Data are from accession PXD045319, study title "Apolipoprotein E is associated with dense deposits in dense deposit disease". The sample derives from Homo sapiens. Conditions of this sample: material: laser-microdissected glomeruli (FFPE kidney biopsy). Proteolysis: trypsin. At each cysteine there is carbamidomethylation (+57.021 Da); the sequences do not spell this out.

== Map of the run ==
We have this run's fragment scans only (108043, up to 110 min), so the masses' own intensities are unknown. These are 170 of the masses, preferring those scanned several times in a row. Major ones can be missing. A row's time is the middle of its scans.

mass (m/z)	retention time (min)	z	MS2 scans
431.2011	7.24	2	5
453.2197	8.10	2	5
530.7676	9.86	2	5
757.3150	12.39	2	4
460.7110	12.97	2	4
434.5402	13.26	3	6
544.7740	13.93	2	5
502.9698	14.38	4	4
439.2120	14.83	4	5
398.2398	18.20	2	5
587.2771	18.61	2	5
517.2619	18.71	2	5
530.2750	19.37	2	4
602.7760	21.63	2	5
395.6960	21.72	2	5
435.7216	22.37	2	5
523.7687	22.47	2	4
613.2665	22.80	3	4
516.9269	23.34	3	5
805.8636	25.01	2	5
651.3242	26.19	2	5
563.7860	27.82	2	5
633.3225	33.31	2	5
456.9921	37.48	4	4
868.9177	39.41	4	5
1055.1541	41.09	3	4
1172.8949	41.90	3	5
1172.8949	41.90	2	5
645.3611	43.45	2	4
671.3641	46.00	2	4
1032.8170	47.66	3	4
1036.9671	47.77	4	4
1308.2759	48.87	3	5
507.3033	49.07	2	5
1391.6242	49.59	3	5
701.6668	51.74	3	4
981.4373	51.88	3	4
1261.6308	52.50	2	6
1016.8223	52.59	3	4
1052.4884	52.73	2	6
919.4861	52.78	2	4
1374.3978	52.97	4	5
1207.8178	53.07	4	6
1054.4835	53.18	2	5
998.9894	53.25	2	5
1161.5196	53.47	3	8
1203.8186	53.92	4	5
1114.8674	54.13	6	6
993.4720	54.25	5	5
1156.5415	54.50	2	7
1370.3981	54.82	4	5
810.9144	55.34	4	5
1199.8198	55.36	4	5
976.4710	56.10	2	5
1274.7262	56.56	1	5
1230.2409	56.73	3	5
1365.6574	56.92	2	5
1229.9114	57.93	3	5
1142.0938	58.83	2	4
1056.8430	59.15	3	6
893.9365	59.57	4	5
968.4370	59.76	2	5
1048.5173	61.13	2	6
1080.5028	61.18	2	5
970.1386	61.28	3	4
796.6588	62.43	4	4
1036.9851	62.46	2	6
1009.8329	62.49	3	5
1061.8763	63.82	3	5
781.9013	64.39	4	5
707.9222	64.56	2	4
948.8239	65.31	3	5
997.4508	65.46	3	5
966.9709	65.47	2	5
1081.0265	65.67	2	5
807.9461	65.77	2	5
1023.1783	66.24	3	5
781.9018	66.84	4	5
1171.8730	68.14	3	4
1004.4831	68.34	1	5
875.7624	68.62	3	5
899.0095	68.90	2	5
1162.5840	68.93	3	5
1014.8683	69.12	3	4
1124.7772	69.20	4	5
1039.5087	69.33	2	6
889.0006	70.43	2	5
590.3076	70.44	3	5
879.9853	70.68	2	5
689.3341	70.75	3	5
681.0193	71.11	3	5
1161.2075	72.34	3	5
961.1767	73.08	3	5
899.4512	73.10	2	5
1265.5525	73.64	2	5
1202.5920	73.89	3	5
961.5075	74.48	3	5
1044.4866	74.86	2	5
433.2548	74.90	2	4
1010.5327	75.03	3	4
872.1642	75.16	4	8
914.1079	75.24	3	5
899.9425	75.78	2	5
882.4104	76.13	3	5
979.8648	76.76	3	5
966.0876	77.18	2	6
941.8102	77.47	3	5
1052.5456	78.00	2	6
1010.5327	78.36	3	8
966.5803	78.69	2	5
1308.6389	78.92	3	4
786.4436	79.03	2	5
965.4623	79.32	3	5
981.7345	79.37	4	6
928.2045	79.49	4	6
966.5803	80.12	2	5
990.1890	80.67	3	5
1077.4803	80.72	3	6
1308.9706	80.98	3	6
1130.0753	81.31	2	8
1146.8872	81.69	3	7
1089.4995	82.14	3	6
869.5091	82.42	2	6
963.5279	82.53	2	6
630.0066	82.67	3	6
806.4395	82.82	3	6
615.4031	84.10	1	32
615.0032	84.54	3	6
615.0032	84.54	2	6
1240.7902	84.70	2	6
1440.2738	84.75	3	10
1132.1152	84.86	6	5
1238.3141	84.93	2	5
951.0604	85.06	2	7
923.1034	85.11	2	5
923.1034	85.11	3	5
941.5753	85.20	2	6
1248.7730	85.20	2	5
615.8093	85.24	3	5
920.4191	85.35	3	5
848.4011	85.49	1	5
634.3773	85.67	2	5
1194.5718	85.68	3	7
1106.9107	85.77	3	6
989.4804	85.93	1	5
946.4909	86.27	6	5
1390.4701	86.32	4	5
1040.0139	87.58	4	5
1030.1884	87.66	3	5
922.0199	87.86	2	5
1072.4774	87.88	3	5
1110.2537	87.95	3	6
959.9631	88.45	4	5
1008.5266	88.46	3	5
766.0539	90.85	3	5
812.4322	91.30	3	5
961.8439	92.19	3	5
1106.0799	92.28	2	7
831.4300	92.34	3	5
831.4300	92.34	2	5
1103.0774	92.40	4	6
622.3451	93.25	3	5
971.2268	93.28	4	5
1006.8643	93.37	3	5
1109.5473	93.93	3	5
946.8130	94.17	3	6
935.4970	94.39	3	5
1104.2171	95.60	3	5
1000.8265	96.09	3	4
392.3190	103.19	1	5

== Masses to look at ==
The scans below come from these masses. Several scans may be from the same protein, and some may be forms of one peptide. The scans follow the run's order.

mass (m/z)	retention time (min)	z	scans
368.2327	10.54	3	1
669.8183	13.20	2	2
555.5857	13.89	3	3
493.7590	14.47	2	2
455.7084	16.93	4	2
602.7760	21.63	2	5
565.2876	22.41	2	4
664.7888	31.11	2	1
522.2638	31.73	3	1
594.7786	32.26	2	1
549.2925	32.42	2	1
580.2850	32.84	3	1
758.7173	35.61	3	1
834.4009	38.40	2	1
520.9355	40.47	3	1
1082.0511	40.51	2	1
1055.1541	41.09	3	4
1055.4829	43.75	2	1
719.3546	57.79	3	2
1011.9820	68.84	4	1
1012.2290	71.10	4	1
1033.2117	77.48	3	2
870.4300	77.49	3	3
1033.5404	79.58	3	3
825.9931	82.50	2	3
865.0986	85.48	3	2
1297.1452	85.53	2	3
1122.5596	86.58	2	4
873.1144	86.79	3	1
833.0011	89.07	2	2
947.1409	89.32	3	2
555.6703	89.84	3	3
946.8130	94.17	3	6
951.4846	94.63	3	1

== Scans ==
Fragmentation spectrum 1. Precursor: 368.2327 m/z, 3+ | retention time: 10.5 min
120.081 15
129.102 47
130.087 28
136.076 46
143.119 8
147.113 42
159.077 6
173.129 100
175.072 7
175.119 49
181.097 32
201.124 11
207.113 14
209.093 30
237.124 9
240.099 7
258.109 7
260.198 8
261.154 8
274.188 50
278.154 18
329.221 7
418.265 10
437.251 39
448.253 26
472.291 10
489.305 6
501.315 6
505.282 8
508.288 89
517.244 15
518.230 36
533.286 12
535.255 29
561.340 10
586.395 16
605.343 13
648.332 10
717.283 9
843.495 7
Best candidate: TK[Methyl]KELASALK, outside chance, 15% or TKK[Methyl]ELASALK, outside chance, 15% or TKKE[Methyl]LASALK, outside chance, 5%
Localization is not certain.
Protein: Annexin A2 (ANXA2, P07355) (or a close relative), if the peptide is right
Peak labels (top candidate):
147.113  y1
260.198  y2
418.265  y4
489.305  y5
843.495  b8
129.102  y1-H2O
130.087  y1-NH3
201.124  y4-NH3^2

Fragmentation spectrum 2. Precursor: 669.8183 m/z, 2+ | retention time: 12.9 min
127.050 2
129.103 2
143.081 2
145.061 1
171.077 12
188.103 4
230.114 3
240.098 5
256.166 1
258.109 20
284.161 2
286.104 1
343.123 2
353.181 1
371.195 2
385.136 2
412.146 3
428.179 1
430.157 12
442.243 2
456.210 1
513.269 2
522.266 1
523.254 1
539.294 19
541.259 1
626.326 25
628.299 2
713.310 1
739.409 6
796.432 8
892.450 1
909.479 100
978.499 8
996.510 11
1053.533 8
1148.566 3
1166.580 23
Best candidate: GDP[Oxidation]GSP[Oxidation]GISPP[Oxidation]GPR, favoured, 70%
Protein: Collagen alpha-4(IV) chain (COL4A4, P53420), if the peptide is right
Peak labels:
442.243  y4
539.294  y5
626.326  y6
739.409  y7
796.432  y8
909.479  y9
996.510  y10
1053.533  y11
1166.580  y12
286.104  b3
343.123  b4
430.157  b5
713.310  b8
522.266  y5-NH3
892.450  y9-NH3
978.499  y10-H2O
1148.566  y12-H2O
412.146  b5-H2O
145.061  a2
258.109  a3
143.081  int P[Oxidation]G-CO
171.077  int P[Oxidation]G
284.161  int P[Oxidation]GI
371.195  int SP[Oxidation]GI
428.179  int P[Oxidation]GSP[Oxidation]G
541.259  int P[Oxidation]GSP[Oxidation]GI

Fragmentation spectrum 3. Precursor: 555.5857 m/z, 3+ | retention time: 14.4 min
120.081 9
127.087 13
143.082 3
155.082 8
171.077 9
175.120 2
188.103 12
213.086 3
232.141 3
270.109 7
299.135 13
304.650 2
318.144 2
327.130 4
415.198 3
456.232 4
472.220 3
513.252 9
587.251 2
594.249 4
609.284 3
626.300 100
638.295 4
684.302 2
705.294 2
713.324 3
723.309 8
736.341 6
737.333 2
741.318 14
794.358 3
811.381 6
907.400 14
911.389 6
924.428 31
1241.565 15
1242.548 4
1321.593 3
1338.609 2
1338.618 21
Best candidate: GPDGPP[Oxidation]GFP[Oxidation]GQP[Oxidation]GSHGR, favoured, 70%
Protein: Collagen alpha-4(IV) chain (COL4A4, P53420), if the peptide is right
Peak labels:
175.120  y1
232.141  y2
456.232  y4
513.252  y5
626.300  y6
811.381  y8
924.428  y9
1241.565  y12
1338.618  y13
155.082  b2
270.109  b3
327.130  b4
594.249  b7
741.318  b8
911.389  b10
304.650  y6-H2O^2
737.333  y7-NH3
794.358  y8-NH3
907.400  y9-NH3
1321.593  y13-NH3
723.309  b8-H2O
127.087  a2
299.135  a4
713.324  a8
143.082  int P[Oxidation]G-CO
171.077  int P[Oxidation]G
213.086  int PD
318.144  int P[Oxidation]GF
415.198  int PP[Oxidation]GF
120.081  Imm-F

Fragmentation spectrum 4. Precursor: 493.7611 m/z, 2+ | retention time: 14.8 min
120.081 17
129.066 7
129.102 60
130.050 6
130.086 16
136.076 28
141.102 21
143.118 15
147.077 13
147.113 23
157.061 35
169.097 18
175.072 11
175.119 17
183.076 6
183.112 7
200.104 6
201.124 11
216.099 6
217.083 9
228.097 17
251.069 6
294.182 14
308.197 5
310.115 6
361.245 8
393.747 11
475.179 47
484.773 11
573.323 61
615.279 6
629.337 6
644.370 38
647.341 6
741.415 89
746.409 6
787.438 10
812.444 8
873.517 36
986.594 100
Best candidate: SSAPAPDTLK, secure, 99%
Protein: Collagen alpha-4(IV) chain (COL4A4, P53420)
Peak labels:
147.113  y1
361.245  y3
573.323  y5
741.415  y7
812.444  y8
175.072  b2
129.102  y1-H2O
130.086  y1-NH3
157.061  b2-H2O
228.097  b3-H2O
147.077  a2

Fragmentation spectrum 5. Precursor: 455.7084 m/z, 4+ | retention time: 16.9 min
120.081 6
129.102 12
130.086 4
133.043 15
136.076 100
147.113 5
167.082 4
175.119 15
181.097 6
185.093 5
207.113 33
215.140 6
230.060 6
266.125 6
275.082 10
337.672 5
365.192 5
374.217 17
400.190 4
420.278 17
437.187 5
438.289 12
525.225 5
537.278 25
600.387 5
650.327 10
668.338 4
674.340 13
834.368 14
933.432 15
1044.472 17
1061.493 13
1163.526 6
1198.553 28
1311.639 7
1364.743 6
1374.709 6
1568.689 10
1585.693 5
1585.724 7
Best candidate: AYCNIHQVCHYAQR, secure, 99%
Protein: Collagen alpha-4(IV) chain (COL4A4, P53420)
Peak labels:
175.119  y1
374.217  y3
537.278  y4
674.340  y5
337.672  y5^2
834.368  y6
933.432  y7
1061.493  y8
1198.553  y9
400.190  y9^3
1311.639  y10
1585.724  y12
1044.472  y8-NH3
1568.689  y12-NH3
207.113  a2
266.125  int HQ
275.082  int CN
365.192  int NIH
525.225  int CNIH
133.043  Imm-C(cam)
136.076  Imm-Y

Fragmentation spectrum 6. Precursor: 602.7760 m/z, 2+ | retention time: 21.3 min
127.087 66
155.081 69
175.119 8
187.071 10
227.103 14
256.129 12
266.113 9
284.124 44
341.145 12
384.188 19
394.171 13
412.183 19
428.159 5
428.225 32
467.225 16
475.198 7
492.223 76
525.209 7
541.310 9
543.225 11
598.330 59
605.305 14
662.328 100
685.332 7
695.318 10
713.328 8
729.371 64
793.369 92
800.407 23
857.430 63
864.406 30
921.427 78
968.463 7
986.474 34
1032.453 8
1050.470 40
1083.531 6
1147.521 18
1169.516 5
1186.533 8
Best candidate: GPEGAMGLP[Oxidation]GM[Oxidation]R, secure, 99%
Protein: Collagen alpha-4(IV) chain (COL4A4, P53420)
Peak labels:
175.119  y1
492.223  y4
605.305  y5
662.328  y6
793.369  y7
864.406  y8
921.427  y9
1050.470  y10
1147.521  y11
155.081  b2
284.124  b3
341.145  b4
412.183  b5
543.225  b6
713.328  b8
428.225  y4-CH4SO
475.198  y4-NH3
541.310  y5-CH4SO
598.330  y6-CH4SO
729.371  y7-CH4SO
800.407  y8-CH4SO
857.430  y9-CH4SO
986.474  y10-CH4SO
1032.453  y10-H2O
1083.531  y11-CH4SO
266.113  b3-H2O
394.171  b5-H2O
525.209  b6-H2O
695.318  b8-H2O
127.087  a2
256.129  a3
384.188  a5
685.332  a8
187.071  int EG
227.103  int PE

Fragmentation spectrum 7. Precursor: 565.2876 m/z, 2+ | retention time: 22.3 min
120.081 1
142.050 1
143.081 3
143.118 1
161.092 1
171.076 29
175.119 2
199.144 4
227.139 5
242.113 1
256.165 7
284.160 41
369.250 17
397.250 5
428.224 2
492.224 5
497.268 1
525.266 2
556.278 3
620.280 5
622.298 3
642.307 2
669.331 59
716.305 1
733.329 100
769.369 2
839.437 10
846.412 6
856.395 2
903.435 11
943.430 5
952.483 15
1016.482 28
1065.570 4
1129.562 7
Best candidate: IP[Oxidation]GLP[Oxidation]GAP[Oxidation]GM[Oxidation]R, favoured, 75%
Protein: Collagen alpha-4(IV) chain (COL4A4, P53420), if the peptide is right
Peak labels:
175.119  y1
492.224  y4
620.280  y6
733.329  y7
846.412  y8
903.435  y9
1016.482  y10
227.139  b2
284.160  b3
428.224  y4-CH4SO
669.331  y7-CH4SO
716.305  y7-NH3
839.437  y9-CH4SO
952.483  y10-CH4SO
199.144  a2
256.165  a3
556.278  p-H2O^2
1129.562  p
143.081  int P[Oxidation]G-CO
171.076  int P[Oxidation]G
242.113  int P[Oxidation]GA
525.266  int P[Oxidation]GLP[Oxidation]GA

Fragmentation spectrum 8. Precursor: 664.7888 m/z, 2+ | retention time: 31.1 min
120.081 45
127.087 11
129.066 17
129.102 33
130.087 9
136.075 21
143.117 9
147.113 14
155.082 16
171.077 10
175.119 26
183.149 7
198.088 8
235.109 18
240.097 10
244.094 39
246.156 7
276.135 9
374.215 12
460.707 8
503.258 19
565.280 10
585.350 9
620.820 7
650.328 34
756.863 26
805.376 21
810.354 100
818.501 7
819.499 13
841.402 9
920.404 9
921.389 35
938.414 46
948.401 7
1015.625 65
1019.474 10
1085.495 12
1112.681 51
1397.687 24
Best candidate: GADFQCFQ[Deamidated]QAR, probable, 95%
Protein: Collagen alpha-1(XVIII) chain (COL18A1, P39060)
Peak labels:
175.119  y1
246.156  y2
374.215  y3
503.258  y4
650.328  y5
810.354  y6
938.414  y7
1085.495  y8
129.066  b2
244.094  b3
921.389  y7-NH3
276.135  int FQ
120.081  Imm-F

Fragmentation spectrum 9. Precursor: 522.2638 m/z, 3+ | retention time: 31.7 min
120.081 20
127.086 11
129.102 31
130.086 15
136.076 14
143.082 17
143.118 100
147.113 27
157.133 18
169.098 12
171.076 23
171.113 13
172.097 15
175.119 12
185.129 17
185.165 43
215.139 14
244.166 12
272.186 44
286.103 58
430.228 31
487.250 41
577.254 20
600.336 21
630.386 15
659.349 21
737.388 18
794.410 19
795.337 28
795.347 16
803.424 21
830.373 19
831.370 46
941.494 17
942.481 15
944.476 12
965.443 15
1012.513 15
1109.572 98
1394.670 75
Best candidate: GIP[Oxidation]GDPAFGHLGP[Oxidation]P[Oxidation]GK, favoured, 70%
Protein: Collagen alpha-4(IV) chain (COL4A4, P53420), if the peptide is right
Peak labels:
147.113  y1
430.228  y4
487.250  y5
600.336  y6
737.388  y7
794.410  y8
941.494  y9
1012.513  y10
1109.572  y11
1394.670  y14
171.113  b2
965.443  b10
129.102  y1-H2O
130.086  y1-NH3
143.118  a2
143.082  int P[Oxidation]G-CO
169.098  int PA
171.076  int P[Oxidation]G
286.103  int P[Oxidation]GD
120.081  Imm-F

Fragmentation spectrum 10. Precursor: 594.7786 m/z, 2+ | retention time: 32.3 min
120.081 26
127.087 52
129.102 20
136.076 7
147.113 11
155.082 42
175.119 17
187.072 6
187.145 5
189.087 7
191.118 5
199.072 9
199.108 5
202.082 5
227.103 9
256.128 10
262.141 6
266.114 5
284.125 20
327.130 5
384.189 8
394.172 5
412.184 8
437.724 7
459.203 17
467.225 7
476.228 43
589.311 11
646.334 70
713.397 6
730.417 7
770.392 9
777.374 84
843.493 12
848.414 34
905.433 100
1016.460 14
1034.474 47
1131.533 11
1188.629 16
Compared with scan 6, the neutral mass is about 15.99 Da lighter. Shared peaks include scan 6's b2, b3, b5 and y1. Moved by the same mass: scan 6's y4 to 476.228, y5 to 589.311, y6 to 646.334, y7 to 777.374, y8 to 848.414.
Best candidate: GPEGAMGLPGM[Oxidation]R, secure, 99%
Protein: Collagen alpha-4(IV) chain (COL4A4, P53420)
Peak labels:
175.119  y1
476.228  y4
589.311  y5
646.334  y6
777.374  y7
848.414  y8
905.433  y9
1034.474  y10
1131.533  y11
155.082  b2
284.125  b3
412.184  b5
459.203  y4-NH3
1016.460  y10-H2O
266.114  b3-H2O
394.172  b5-H2O
127.087  a2
256.128  a3
384.189  a5
187.072  int EG
199.108  int PE-CO
227.103  int PE

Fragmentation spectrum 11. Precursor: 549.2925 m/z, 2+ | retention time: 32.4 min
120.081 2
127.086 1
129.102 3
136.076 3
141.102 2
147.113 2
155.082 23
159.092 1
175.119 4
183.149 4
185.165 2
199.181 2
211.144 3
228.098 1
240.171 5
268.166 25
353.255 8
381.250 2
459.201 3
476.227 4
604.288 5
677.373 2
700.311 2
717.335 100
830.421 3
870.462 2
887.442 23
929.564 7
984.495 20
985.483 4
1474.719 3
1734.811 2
Best candidate: IPGLP[Oxidation]GAP[Oxidation]GMR, favoured, 75% or IPGLP[Oxidation]GAPGM[Oxidation]R, outside chance, 15%
Localization is not certain.
Protein: Collagen alpha-4(IV) chain (COL4A4, P53420)
Peak labels (top candidate):
175.119  y1
476.227  y4
604.288  y6
717.335  y7
830.421  y8
887.442  y9
984.495  y10
211.144  b2
268.166  b3
381.250  b4
459.201  y4-NH3
700.311  y7-NH3
183.149  a2
240.171  a3
353.255  a4
127.086  int PG-CO
155.082  int PG

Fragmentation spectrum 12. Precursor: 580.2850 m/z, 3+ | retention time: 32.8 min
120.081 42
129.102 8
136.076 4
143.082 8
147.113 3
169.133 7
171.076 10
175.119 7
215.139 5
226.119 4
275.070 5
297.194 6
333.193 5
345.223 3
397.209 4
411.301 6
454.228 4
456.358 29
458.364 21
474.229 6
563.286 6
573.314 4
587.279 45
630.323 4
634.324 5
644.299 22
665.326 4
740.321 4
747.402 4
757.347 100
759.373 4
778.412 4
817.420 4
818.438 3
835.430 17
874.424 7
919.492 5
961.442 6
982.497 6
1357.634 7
Best candidate: AGPVGP[Oxidation]P[Oxidation]GLGFP[Oxidation]GP[Oxidation]P[Oxidation]GER, favoured, 70%
Protein: Collagen alpha-4(IV) chain (COL4A4, P53420), if the peptide is right
Peak labels:
175.119  y1
474.229  y4
587.279  y5
644.299  y6
757.347  y7
961.442  y9
1357.634  y13
226.119  b3
665.326  b8
778.412  b9
835.430  b10
982.497  b11
740.321  y7-NH3
817.420  b10-H2O
143.082  int GP[Oxidation]-CO
171.076  int GP[Oxidation]
397.209  int P[Oxidation]P[Oxidation]GL
454.228  int P[Oxidation]P[Oxidation]GLG
120.081  Imm-F

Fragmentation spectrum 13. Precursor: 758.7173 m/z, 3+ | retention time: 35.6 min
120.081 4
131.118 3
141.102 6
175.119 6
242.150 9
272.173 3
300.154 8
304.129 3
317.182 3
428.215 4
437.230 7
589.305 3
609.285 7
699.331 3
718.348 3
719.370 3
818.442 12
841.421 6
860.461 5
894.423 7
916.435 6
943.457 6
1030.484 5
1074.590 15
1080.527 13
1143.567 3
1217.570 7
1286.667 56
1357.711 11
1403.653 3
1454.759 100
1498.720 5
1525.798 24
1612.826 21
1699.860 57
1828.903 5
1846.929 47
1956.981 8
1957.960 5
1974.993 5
Best candidate: ADLQFSSAPAPDTLK[Methyl]ESQAQR, probable, 90%
Protein: Collagen alpha-4(IV) chain (COL4A4, P53420)
Peak labels:
175.119  y1
589.305  y5
718.348  y6
860.461  y7
1074.590  y9
1286.667  y11
1357.711  y12
1454.759  y13
1525.798  y14
1612.826  y15
1699.860  y16
1846.929  y17
1974.993  y18
300.154  b3
428.215  b4
719.370  y13-NH3^2
841.421  y16-H2O^2
1828.903  y17-H2O
1956.981  y18-H2O
1957.960  y18-NH3
242.150  int LQ
120.081  Imm-F

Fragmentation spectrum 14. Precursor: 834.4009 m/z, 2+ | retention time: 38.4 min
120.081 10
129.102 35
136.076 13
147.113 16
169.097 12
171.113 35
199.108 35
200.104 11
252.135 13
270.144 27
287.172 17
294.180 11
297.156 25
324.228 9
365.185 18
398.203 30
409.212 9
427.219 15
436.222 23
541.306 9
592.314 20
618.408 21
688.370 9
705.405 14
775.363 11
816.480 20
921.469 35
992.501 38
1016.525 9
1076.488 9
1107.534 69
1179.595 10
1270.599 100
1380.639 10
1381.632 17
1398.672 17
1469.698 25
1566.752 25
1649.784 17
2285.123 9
Best candidate: TPAQYDASELK[Formyl]ASMK, probable, 90%
Protein: Annexin A2 (ANXA2, P07355) (or a close relative)
Peak labels:
147.113  y1
365.185  y3
436.222  y4
592.314  y5
921.469  y8
992.501  y9
1107.534  y10
1270.599  y11
1469.698  y13
1566.752  y14
199.108  b2
270.144  b3
398.203  b4
1076.488  b10
129.102  y1-H2O
688.370  y6-NH3
409.212  y7-NH3^2
1380.639  y12-H2O
1381.632  y12-NH3
775.363  y14-NH3^2
252.135  b3-H2O
171.113  a2
169.097  int PA
200.104  int AQ
297.156  int PAQ
136.076  Imm-Y

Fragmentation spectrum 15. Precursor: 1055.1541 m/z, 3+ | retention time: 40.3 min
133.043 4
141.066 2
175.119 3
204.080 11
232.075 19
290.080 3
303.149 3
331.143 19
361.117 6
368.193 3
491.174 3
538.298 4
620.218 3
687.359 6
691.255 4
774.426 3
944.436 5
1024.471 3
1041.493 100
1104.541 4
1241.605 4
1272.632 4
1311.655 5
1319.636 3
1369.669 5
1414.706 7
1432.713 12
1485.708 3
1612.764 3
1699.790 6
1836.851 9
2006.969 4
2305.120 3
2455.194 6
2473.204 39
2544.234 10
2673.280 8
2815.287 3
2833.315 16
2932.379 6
Best candidate: CAVCEAPAQAVAVHSQDQSIPPCPQTWR, secure, 99%
Protein: Collagen alpha-4(IV) chain (COL4A4, P53420)
Peak labels:
175.119  y1
687.359  y5
944.436  y7
1041.493  y8
1241.605  y10
1369.669  y11
1612.764  y13
1699.790  y14
1836.851  y15
2006.969  y17
2305.120  y20
2473.204  y22
2544.234  y23
1272.632  y23^2
2673.280  y24
2833.315  y25
2932.379  y26
232.075  b2
331.143  b3
491.174  b4
620.218  b5
691.255  b6
1024.471  y8-NH3
2455.194  y22-H2O
2815.287  y25-H2O
133.043  a1
204.080  a2
303.149  a3
290.080  int CE
361.117  int CEA
368.193  int APAQ
538.298  int PAQAVA

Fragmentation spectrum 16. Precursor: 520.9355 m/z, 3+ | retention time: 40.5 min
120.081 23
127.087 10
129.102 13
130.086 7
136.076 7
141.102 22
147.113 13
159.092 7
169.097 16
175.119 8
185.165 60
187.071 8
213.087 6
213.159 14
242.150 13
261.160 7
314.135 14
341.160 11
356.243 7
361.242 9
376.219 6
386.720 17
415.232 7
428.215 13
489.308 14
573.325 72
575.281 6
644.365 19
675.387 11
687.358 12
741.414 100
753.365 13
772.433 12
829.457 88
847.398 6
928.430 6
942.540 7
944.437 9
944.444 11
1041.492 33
Relative to scan 4, this peptide measures about 574.28 Da heavier. The peaks in common include that scan's y1, y3, y5 and y7.
Best candidate: ADLQFSSAPAPDTLK, secure, 99%
Protein: Collagen alpha-4(IV) chain (COL4A4, P53420)
Peak labels:
147.113  y1
361.242  y3
573.325  y5
644.365  y6
741.414  y7
187.071  b2
428.215  b4
575.281  b5
129.102  y1-H2O
130.086  y1-NH3
314.135  int PDT
120.081  Imm-F

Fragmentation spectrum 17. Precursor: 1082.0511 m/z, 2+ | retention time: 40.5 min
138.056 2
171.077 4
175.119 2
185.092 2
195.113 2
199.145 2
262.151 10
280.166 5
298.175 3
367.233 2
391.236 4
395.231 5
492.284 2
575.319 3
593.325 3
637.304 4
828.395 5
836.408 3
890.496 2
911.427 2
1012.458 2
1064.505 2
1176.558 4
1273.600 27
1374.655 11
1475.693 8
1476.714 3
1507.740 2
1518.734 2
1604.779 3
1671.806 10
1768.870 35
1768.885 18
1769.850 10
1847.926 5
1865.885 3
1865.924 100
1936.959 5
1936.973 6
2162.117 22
Best candidate: LP[Oxidation]APPPVTTPPLAGGSSTEDSR, uncertain, 40%
Protein: Collagen alpha-1(XVIII) chain (COL18A1, P39060), if the peptide is right
Peak labels:
175.119  y1
262.151  y2
1176.558  y12
1273.600  y13
637.304  y13^2
1374.655  y14
1475.693  y15
1671.806  y17
836.408  y17^2
1768.870  y18
1865.924  y19
1936.959  y20
298.175  b3
395.231  b4
492.284  b5
890.496  b9
1847.926  y19-H2O
280.166  b3-H2O
199.145  a2
367.233  a4
185.092  int P[Oxidation]A
195.113  int PP
391.236  int PPPV
575.319  int P[Oxidation]APPPV
593.325  int PPPVTT

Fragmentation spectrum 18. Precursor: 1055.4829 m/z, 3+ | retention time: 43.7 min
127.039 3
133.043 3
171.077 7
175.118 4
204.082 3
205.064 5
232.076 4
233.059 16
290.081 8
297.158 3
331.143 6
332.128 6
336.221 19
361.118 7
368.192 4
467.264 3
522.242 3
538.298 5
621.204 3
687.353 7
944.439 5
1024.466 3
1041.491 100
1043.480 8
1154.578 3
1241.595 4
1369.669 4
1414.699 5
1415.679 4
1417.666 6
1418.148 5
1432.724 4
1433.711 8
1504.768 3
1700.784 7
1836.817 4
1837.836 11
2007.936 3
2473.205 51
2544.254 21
Compared with scan 15, the neutral mass is about 0.99 Da heavier. The peaks in common include that scan's b2, b3, y1, y5, y7, y8, y10 and y11. Shifted by that mass: that scan's y14 to 1700.784, y15 to 1837.836, y17 to 2007.936.
Best candidate: CAVCEAPAQAVAVHSQ[Deamidated]DQSIPPCPQTWR, favoured, 80%
Protein: Collagen alpha-4(IV) chain (COL4A4, P53420), if the peptide is right
Peak labels:
175.118  y1
687.353  y5
944.439  y7
1041.491  y8
1154.578  y9
1241.595  y10
1369.669  y11
1700.784  y14
1837.836  y15
2007.936  y17
1417.666  y25^2
232.076  b2
331.143  b3
1024.466  y8-NH3
133.043  a1
204.082  a2
290.081  int CE
297.158  int PAQ
361.118  int CEA
368.192  int APAQ
467.264  int PAQAV
538.298  int PAQAVA

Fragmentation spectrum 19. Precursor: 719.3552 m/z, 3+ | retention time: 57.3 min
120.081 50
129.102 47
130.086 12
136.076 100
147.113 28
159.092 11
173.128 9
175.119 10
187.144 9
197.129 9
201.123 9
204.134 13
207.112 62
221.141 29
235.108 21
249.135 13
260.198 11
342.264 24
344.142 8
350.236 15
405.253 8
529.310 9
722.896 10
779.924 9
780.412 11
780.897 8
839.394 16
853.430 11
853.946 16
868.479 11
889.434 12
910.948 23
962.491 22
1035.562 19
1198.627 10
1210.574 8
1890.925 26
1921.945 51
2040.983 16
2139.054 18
Best candidate: AYTNFDAERDALN[Deamidated]IETAIK, favoured, 75%
Protein: Annexin A2 (ANXA2, P07355) (or a close relative), if the peptide is right
Peak labels:
147.113  y1
260.198  y2
722.896  y13^2
780.412  y14^2
853.946  y15^2
910.948  y16^2
1921.945  y17
235.108  b2
129.102  y1-H2O
130.086  y1-NH3
207.112  a2
120.081  Imm-F
136.076  Imm-Y

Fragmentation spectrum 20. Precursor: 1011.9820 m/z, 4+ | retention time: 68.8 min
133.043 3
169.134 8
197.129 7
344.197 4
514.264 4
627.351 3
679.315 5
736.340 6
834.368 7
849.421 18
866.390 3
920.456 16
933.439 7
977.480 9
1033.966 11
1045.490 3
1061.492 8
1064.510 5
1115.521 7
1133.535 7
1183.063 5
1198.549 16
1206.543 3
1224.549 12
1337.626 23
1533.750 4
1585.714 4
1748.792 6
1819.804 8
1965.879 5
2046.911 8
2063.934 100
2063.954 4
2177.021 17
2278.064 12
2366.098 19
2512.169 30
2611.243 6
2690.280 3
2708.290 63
Against scan 5, the neutral mass is about 2225.09 Da heavier. The peaks in common include that scan's y6, y7, y8, y9 and y12.
Best candidate: AHNQDLGLAGSCLPVFSTLPFAYCNIHQVCHYAQR, secure, 98%
Protein: Collagen alpha-4(IV) chain (COL4A4, P53420)
Peak labels:
834.368  y6
933.439  y7
1061.492  y8
1198.549  y9
1585.714  y12
1748.792  y13
1819.804  y14
2063.934  y16
2177.021  y17
2278.064  y18
1183.063  y19^2
2512.169  y20
2611.243  y21
2708.290  y22
679.315  b6
736.340  b7
849.421  b8
920.456  b9
977.480  b10
1064.510  b11
1224.549  b12
1337.626  b13
1533.750  b15
2046.911  y16-NH3
2690.280  y22-H2O
1206.543  b12-H2O
169.134  int PV-CO
197.129  int PV
344.197  int PVF
133.043  Imm-C(cam)

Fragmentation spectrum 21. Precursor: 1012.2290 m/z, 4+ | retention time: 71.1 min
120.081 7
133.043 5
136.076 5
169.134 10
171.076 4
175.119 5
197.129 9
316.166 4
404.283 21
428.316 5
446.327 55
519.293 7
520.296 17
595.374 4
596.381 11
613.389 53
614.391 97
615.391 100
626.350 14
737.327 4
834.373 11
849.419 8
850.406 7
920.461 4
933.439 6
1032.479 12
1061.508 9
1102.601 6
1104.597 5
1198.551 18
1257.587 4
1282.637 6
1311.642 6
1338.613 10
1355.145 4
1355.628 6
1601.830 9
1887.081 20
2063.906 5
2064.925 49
Relative to scan 20, this peptide measures about 0.99 Da heavier. Recurring here: scan 20's b8, b9, y6, y7 and y9. Moved by the same mass: scan 20's y16 to 2064.925.
Best candidate: AHNQDLGLAGSCLPVFSTLPFAYCN[Deamidated]IHQVCHYAQR, favoured, 65% or AHN[Deamidated]QDLGLAGSCLPVFSTLPFAYCNIHQVCHYAQR, outside chance, 10% or AHNQ[Deamidated]DLGLAGSCLPVFSTLPFAYCNIHQVCHYAQR, outside chance, 5%
Localization is not certain.
Protein: Collagen alpha-4(IV) chain (COL4A4, P53420), if the peptide is right
Peak labels (top candidate):
175.119  y1
834.373  y6
933.439  y7
1198.551  y9
1311.642  y10
2064.925  y16
1355.145  y22^2
849.419  b8
920.461  b9
316.166  int PFA
120.081  Imm-F
133.043  Imm-C(cam)
136.076  Imm-Y

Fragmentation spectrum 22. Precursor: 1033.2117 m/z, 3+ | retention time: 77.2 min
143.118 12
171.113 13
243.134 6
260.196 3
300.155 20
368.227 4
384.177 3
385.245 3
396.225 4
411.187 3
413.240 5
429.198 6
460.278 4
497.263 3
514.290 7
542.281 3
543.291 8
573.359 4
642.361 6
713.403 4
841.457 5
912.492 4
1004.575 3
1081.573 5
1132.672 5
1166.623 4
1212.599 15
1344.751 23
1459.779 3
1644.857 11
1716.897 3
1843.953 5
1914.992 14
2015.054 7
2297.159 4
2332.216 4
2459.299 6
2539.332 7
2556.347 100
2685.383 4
Best candidate: GLELEPGAGLFVAQAGGADPDKFQGVIAELK, secure, 99%
Protein: Collagen alpha-1(XVIII) chain (COL18A1, P39060)
Peak labels:
260.196  y2
460.278  y4
573.359  y5
1004.575  y9
1132.672  y10
1344.751  y12
1459.779  y13
1644.857  y16
1843.953  y18
1914.992  y19
2459.299  y25
2556.347  y26
2685.383  y27
171.113  b2
300.155  b3
413.240  b4
542.281  b5
2539.332  y26-NH3
143.118  a2
385.245  a4
514.290  a5
243.134  int LE
396.225  int PGAGL
543.291  int PGAGLF

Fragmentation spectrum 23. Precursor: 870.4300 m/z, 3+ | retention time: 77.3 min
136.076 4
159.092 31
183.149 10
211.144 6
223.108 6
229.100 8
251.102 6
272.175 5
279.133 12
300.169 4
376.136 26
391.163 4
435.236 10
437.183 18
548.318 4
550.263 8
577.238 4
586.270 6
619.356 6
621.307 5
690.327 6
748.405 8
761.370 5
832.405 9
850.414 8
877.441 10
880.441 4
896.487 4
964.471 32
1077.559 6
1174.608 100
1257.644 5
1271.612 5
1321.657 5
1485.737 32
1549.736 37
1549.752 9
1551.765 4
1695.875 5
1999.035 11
Best candidate: SYWLASAAPLPMM[Oxidation]PLSEEAIRPY, probable, 85% or SYWLASAAPLPM[Oxidation]MPLSEEAIRPY, outside chance, 5% or SYWLASAAPLP[Oxidation]MMPLSEEAIRPY, outside chance, 5%
Localization is not certain.
Protein: Collagen alpha-4(IV) chain (COL4A4, P53420)
Peak labels (top candidate):
279.133  y2
435.236  y3
548.318  y4
619.356  y5
748.405  y6
877.441  y7
964.471  y8
1077.559  y9
1174.608  y10
1321.657  y11
1549.736  y13
880.441  y15^2
251.102  b2
437.183  b3
550.263  b4
621.307  b5
850.414  b8
1257.644  y11-CH4SO
1485.737  y13-CH4SO
1695.875  y15-CH4SO
690.327  b6-H2O
761.370  b7-H2O
832.405  b8-H2O
223.108  a2
183.149  int PL-CO
211.144  int PL
229.100  int PM
272.175  int WL-CO
300.169  int WL
376.136  int PMM[Oxidation]
586.270  int PLPMM[Oxidation]
136.076  Imm-Y
159.092  Imm-W

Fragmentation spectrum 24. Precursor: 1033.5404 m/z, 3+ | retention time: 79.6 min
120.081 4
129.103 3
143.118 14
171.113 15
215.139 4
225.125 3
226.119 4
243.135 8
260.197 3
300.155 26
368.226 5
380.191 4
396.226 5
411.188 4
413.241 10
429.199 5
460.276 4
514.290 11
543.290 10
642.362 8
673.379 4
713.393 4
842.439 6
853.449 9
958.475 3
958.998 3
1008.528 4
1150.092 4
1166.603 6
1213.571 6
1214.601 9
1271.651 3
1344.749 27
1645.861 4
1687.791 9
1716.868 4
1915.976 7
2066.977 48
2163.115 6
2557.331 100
Best candidate: GLELEPGAGLFVAQAGGADPDKFQ[Deamidated]GVIAELK, outside chance, 20% or GLELEPGAGLFVAQ[Deamidated]AGGADPDKFQGVIAELK, outside chance, 20%
Localization is not certain.
Protein: Collagen alpha-1(XVIII) chain (COL18A1, P39060), if the peptide is right
Peak labels (top candidate):
260.197  y2
460.276  y4
673.379  y12^2
1645.861  y16
1716.868  y17
1915.976  y19
958.475  y19^2
1166.603  y23^2
2557.331  y26
171.113  b2
300.155  b3
413.241  b4
129.103  y1-H2O
143.118  a2
215.139  int LE-CO
225.125  int LE-H2O
226.119  int PGA
243.135  int LE
396.226  int PGAGL
543.290  int PGAGLF
120.081  Imm-F

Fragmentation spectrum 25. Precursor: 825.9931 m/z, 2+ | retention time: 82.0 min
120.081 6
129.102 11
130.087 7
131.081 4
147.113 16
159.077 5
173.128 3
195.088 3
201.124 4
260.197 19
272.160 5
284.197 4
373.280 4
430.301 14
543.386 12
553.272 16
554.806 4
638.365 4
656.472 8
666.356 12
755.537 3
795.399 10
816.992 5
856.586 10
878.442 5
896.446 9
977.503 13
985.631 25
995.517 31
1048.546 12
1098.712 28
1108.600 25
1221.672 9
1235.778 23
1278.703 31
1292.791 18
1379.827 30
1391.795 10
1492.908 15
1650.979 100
Best candidate: SALSGHLETVILGLLK, secure, 99%
Protein: Annexin A2 (ANXA2, P07355) (or a close relative)
Peak labels:
147.113  y1
260.197  y2
373.280  y3
430.301  y4
543.386  y5
656.472  y6
755.537  y7
856.586  y8
985.631  y9
1098.712  y10
1235.778  y11
1292.791  y12
1379.827  y13
1492.908  y14
159.077  b2
272.160  b3
553.272  b6
666.356  b7
795.399  b8
896.446  b9
995.517  b10
1108.600  b11
554.806  b11^2
1221.672  b12
1278.703  b13
1391.795  b14
129.102  y1-H2O
130.087  y1-NH3
878.442  b9-H2O
977.503  b10-H2O
131.081  a2
638.365  a7
816.992  p-H2O^2
1650.979  p
173.128  int LS-CO
195.088  int GH
201.124  int LS
284.197  int ILG

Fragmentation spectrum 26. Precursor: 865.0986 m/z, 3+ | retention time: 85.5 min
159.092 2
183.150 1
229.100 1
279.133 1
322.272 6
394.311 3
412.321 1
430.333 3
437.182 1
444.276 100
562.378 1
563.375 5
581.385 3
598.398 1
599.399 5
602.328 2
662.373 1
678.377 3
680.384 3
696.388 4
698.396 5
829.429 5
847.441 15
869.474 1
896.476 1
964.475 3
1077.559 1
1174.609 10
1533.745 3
Compared with scan 23, this peptide measures about 15.99 Da lighter. Recurring here: scan 23's b3, y2, y8, y9 and y10. Moved by the same mass: that scan's y13 to 1533.745.
Best candidate: SYWLASAAPLPMMPLSEEAIRPY, probable, 90%
Protein: Collagen alpha-4(IV) chain (COL4A4, P53420)
Peak labels:
279.133  y2
964.475  y8
1077.559  y9
1174.609  y10
1533.745  y13
437.182  b3
602.328  y5-NH3
159.092  Imm-W

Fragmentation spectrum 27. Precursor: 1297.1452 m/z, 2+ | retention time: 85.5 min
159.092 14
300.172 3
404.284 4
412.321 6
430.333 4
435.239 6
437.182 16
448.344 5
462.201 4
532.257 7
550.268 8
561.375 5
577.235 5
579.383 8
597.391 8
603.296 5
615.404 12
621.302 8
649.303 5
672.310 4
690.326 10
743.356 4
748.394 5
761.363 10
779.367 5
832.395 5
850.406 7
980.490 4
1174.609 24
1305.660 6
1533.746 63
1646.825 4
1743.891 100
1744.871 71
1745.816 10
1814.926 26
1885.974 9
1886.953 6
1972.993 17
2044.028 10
Same neutral mass as scan 26, in a different charge state and at about the same time. Recurring here: that scan's b3, y10 and y13.
Best candidate: SYWLASAAPLPMMPLSEEAIRPY, secure, 99%
Protein: Collagen alpha-4(IV) chain (COL4A4, P53420)
Peak labels:
435.239  y3
748.394  y6
1174.609  y10
1305.660  y11
1533.746  y13
1646.825  y14
1743.891  y15
1814.926  y16
1885.974  y17
1972.993  y18
2044.028  y19
437.182  b3
550.268  b4
621.302  b5
779.367  b7
850.406  b8
532.257  b4-H2O
603.296  b5-H2O
690.326  b6-H2O
761.363  b7-H2O
832.395  b8-H2O
300.172  int WL
159.092  Imm-W

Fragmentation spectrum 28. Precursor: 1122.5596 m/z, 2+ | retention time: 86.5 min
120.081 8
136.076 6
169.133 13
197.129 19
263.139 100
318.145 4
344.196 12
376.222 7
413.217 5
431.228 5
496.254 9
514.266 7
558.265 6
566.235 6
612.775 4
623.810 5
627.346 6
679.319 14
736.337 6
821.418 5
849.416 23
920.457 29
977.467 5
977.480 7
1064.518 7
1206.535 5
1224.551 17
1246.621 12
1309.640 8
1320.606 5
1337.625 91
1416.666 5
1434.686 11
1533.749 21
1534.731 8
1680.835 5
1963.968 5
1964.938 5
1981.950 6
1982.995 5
Against scan 20, this peptide measures about 1800.79 Da lighter. The peaks in common include scan 20's b7, b8, b9, b10, b11, b12, b13 and b15. Shifted by that mass: scan 20's y16 to 263.139 (y2 here), y17 to 376.222 (y3 here).
Best candidate: AHNQDLGLAGSCLPVFSTLPF, secure, 99%
Protein: Collagen alpha-4(IV) chain (COL4A4, P53420)
Peak labels:
263.139  y2
376.222  y3
566.235  b5
679.319  b6
736.337  b7
849.416  b8
920.457  b9
977.480  b10
1064.518  b11
1224.551  b12
612.775  b12^2
1337.625  b13
1434.686  b14
1533.749  b15
1680.835  b16
1981.950  b19
1206.535  b12-H2O
1320.606  b13-NH3
1416.666  b14-H2O
1963.968  b19-H2O
1964.938  b19-NH3
1309.640  a13
169.133  int PV-CO
197.129  int PV
344.196  int PVF
431.228  int PVFS
120.081  Imm-F

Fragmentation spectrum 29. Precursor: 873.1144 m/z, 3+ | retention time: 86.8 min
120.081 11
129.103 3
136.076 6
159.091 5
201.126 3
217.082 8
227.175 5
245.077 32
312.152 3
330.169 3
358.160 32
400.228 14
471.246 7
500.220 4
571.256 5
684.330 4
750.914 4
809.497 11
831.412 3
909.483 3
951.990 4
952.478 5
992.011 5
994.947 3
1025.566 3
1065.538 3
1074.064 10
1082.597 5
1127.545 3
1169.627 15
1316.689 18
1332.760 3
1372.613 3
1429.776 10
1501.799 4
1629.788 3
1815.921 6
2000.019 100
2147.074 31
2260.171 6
Best candidate: DELLFPSWEALFSGSEGPLK[Methyl]PGAR, probable, 85%
Protein: Collagen alpha-1(XVIII) chain (COL18A1, P39060)
Peak labels:
400.228  y4
809.497  y8
1025.566  y10
1082.597  y11
1169.627  y12
1316.689  y13
1429.776  y14
750.914  y15^2
1815.921  y17
951.990  y18^2
2000.019  y19
2147.074  y20
1074.064  y20^2
2260.171  y21
245.077  b2
358.160  b3
471.246  b4
992.011  y19-NH3^2
1065.538  y20-NH3^2
217.082  a2
330.169  a3
227.175  int LL
684.330  int PSWEAL
120.081  Imm-F
159.091  Imm-W

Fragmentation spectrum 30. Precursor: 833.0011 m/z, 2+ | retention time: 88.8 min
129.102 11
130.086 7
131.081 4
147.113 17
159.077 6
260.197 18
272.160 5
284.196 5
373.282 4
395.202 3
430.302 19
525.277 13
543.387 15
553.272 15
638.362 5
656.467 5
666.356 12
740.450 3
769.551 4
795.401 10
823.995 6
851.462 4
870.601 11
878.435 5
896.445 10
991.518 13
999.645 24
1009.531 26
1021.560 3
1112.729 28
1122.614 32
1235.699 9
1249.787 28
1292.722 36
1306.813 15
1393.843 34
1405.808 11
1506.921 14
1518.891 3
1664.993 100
Best candidate: no reliable match

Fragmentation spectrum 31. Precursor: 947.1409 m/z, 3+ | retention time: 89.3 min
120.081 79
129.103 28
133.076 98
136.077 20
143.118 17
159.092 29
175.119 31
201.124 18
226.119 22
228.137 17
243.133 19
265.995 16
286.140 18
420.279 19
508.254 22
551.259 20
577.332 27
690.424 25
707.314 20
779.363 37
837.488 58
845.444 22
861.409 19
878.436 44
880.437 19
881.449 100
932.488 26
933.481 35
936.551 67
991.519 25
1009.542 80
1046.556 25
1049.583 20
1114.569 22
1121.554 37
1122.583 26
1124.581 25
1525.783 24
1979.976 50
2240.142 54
Best candidate: GDLENAFLNLVQCIQN[Deamidated]KPLYFADR, favoured, 80%
Protein: Annexin A2 (ANXA2, P07355), if the peptide is right
Peak labels:
175.119  y1
508.254  y4
881.449  y7
1009.542  y8
1124.581  y9
933.481  y15^2
1979.976  y16
2240.142  y18
286.140  b3
991.519  y8-H2O
120.081  Imm-F
136.077  Imm-Y

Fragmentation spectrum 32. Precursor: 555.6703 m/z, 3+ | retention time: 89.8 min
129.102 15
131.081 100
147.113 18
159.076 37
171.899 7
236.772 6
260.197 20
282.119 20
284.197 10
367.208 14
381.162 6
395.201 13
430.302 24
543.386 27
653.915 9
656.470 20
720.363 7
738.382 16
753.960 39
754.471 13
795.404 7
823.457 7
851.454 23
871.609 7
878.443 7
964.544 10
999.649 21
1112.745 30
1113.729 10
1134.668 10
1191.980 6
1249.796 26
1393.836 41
Best candidate: SALSGHLE[Methyl]TVILGLLK, uncertain, 45%
Protein: Annexin A2 (ANXA2, P07355) (or a close relative), if the peptide is right
Peak labels:
147.113  y1
260.197  y2
430.302  y4
543.386  y5
656.470  y6
999.649  y9
1112.745  y10
1249.796  y11
653.915  y12^2
1393.836  y13
753.960  y14^2
159.076  b2
129.102  y1-H2O
131.081  a2
282.119  int SGH
284.197  int ILG
395.201  int LSGH

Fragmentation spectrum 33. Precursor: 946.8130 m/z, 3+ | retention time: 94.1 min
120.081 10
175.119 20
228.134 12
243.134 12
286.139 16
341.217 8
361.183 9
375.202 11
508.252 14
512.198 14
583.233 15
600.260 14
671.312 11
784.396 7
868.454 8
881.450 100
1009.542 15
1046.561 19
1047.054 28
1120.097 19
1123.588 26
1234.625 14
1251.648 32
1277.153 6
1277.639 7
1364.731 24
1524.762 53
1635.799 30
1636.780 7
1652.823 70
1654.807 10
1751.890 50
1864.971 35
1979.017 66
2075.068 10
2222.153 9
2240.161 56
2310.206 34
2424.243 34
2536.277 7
Best candidate: GDLENAFLNLVQCIQNKPLYFADR, secure, 99%
Protein: Annexin A2 (ANXA2, P07355)
Peak labels:
175.119  y1
361.183  y3
508.252  y4
671.312  y5
784.396  y6
881.450  y7
1009.542  y8
1123.588  y9
1251.648  y10
1364.731  y11
1524.762  y12
1652.823  y13
1751.890  y14
1864.971  y15
1979.017  y16
1046.561  y17^2
1120.097  y18^2
2310.206  y19
2424.243  y20
1277.153  y21^2
286.139  b3
600.260  b6
1234.625  y10-NH3
1635.799  y13-NH3
2075.068  y17-NH3
2222.153  y18-NH3
2536.277  y21-NH3
512.198  b5-NH3
583.233  b6-NH3
228.134  int LN
243.134  int LE
341.217  int LNL
375.202  int FLN
120.081  Imm-F
1047.054  y17^2 13C

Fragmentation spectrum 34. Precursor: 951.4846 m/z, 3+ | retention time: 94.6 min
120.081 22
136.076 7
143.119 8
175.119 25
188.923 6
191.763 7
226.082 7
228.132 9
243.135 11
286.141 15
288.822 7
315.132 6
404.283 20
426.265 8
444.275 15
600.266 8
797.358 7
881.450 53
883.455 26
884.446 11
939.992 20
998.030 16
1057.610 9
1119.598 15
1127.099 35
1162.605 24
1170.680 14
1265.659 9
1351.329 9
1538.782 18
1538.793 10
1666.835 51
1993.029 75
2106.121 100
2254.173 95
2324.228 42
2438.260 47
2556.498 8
Against scan 33, this peptide measures about 14.01 Da heavier. The peaks in common include scan 33's b3, b6, y1 and y7. Shifted by that mass, divided by the ion's charge: that scan's y10 to 1265.659, y12 to 1538.782, y13 to 1666.835, y16 to 1993.029, y18^2 to 1127.099.
Best candidate: GDLENAFLNLVQCIQNK[Methyl]PLYFADR, probable, 85%
Protein: Annexin A2 (ANXA2, P07355)
Peak labels:
175.119  y1
881.450  y7
1265.659  y10
1538.782  y12
1666.835  y13
883.455  y14^2
939.992  y15^2
1993.029  y16
2106.121  y17
1127.099  y18^2
2324.228  y19
1162.605  y19^2
2438.260  y20
286.141  b3
600.266  b6
1119.598  y9-H2O
228.132  int LN
243.135  int LE
315.132  int ENA
120.081  Imm-F
136.076  Imm-Y

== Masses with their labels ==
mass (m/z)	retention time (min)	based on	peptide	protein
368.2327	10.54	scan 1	TK[Methyl]KELASALK (only a guess)	ANXA2 (or a close relative), if the peptide is right
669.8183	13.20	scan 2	GDP[Oxidation]GSP[Oxidation]GISPP[Oxidation]GPR (uncertain)	COL4A4, if the peptide is right
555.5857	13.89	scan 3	GPDGPP[Oxidation]GFP[Oxidation]GQP[Oxidation]GSHGR (uncertain)	COL4A4, if the peptide is right
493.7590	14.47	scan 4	SSAPAPDTLK	COL4A4
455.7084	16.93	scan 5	AYCNIHQVCHYAQR	COL4A4
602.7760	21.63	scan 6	GPEGAMGLP[Oxidation]GM[Oxidation]R	COL4A4
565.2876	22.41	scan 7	IP[Oxidation]GLP[Oxidation]GAP[Oxidation]GM[Oxidation]R (uncertain)	COL4A4, if the peptide is right
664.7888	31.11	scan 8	GADFQCFQ[Deamidated]QAR	COL18A1
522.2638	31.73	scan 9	GIP[Oxidation]GDPAFGHLGP[Oxidation]P[Oxidation]GK (uncertain)	COL4A4, if the peptide is right
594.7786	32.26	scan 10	GPEGAMGLPGM[Oxidation]R	COL4A4
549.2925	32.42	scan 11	IPGLP[Oxidation]GAP[Oxidation]GMR (site uncertain)	COL4A4
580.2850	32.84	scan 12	AGPVGP[Oxidation]P[Oxidation]GLGFP[Oxidation]GP[Oxidation]P[Oxidation]GER (uncertain)	COL4A4, if the peptide is right
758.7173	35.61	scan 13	ADLQFSSAPAPDTLK[Methyl]ESQAQR	COL4A4
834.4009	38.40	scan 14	TPAQYDASELK[Formyl]ASMK	ANXA2 (or a close relative)
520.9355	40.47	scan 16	ADLQFSSAPAPDTLK	COL4A4
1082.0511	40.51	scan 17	LP[Oxidation]APPPVTTPPLAGGSSTEDSR (only a guess)	COL18A1, if the peptide is right
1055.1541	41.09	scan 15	CAVCEAPAQAVAVHSQDQSIPPCPQTWR	COL4A4
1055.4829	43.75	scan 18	CAVCEAPAQAVAVHSQ[Deamidated]DQSIPPCPQTWR (uncertain)	COL4A4, if the peptide is right
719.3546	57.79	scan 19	AYTNFDAERDALN[Deamidated]IETAIK (uncertain)	ANXA2 (or a close relative), if the peptide is right
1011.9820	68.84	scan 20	AHNQDLGLAGSCLPVFSTLPFAYCNIHQVCHYAQR	COL4A4
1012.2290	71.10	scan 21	AHNQDLGLAGSCLPVFSTLPFAYCN[Deamidated]IHQVCHYAQR (uncertain)	COL4A4, if the peptide is right
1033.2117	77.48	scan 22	GLELEPGAGLFVAQAGGADPDKFQGVIAELK	COL18A1
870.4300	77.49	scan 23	SYWLASAAPLPMM[Oxidation]PLSEEAIRPY (site uncertain)	COL4A4
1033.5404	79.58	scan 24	GLELEPGAGLFVAQAGGADPDKFQ[Deamidated]GVIAELK (only a guess)	COL18A1, if the peptide is right
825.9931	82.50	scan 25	SALSGHLETVILGLLK	ANXA2 (or a close relative)
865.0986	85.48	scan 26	SYWLASAAPLPMMPLSEEAIRPY	COL4A4
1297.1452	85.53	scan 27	SYWLASAAPLPMMPLSEEAIRPY	COL4A4
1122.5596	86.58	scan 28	AHNQDLGLAGSCLPVFSTLPF	COL4A4
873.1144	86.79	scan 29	DELLFPSWEALFSGSEGPLK[Methyl]PGAR	COL18A1
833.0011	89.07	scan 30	unlabelled	-
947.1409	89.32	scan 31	GDLENAFLNLVQCIQN[Deamidated]KPLYFADR (uncertain)	ANXA2, if the peptide is right
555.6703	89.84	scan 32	SALSGHLE[Methyl]TVILGLLK (only a guess)	ANXA2 (or a close relative), if the peptide is right
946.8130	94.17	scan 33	GDLENAFLNLVQCIQNKPLYFADR	ANXA2
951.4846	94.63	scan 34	GDLENAFLNLVQCIQNK[Methyl]PLYFADR	ANXA2

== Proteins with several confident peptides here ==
- Scans 4, 5, 6, 10, 11, 13, 15, 16, 20, 23, 26, 27 and 28: 10 peptides of Collagen alpha-4(IV) chain (COL4A4, P53420). These scans cover residues 1378-1400, 1502-1536, 1540-1562, 1566-1593 and 1657-1677 of its 1690 residues. Scans 2, 3, 7, 9, 12, 18 and 21 may belong here too.
- Scans 8, 22 and 29: 3 peptides of Collagen alpha-1(XVIII) chain (COL18A1, P39060). These scans cover residues 609-639, 1599-1609 and 1647-1670 of its 1754 residues. Scans 17 and 24 may belong here too.
- Scans 14, 25, 33 and 34: 3 peptides of Annexin A2 (ANXA2, P07355). These scans cover residues 89-119 and 250-273 of its 339 residues. 2 of the peptides could also come from a close relative. Scans 1, 19, 31 and 32 may belong here too.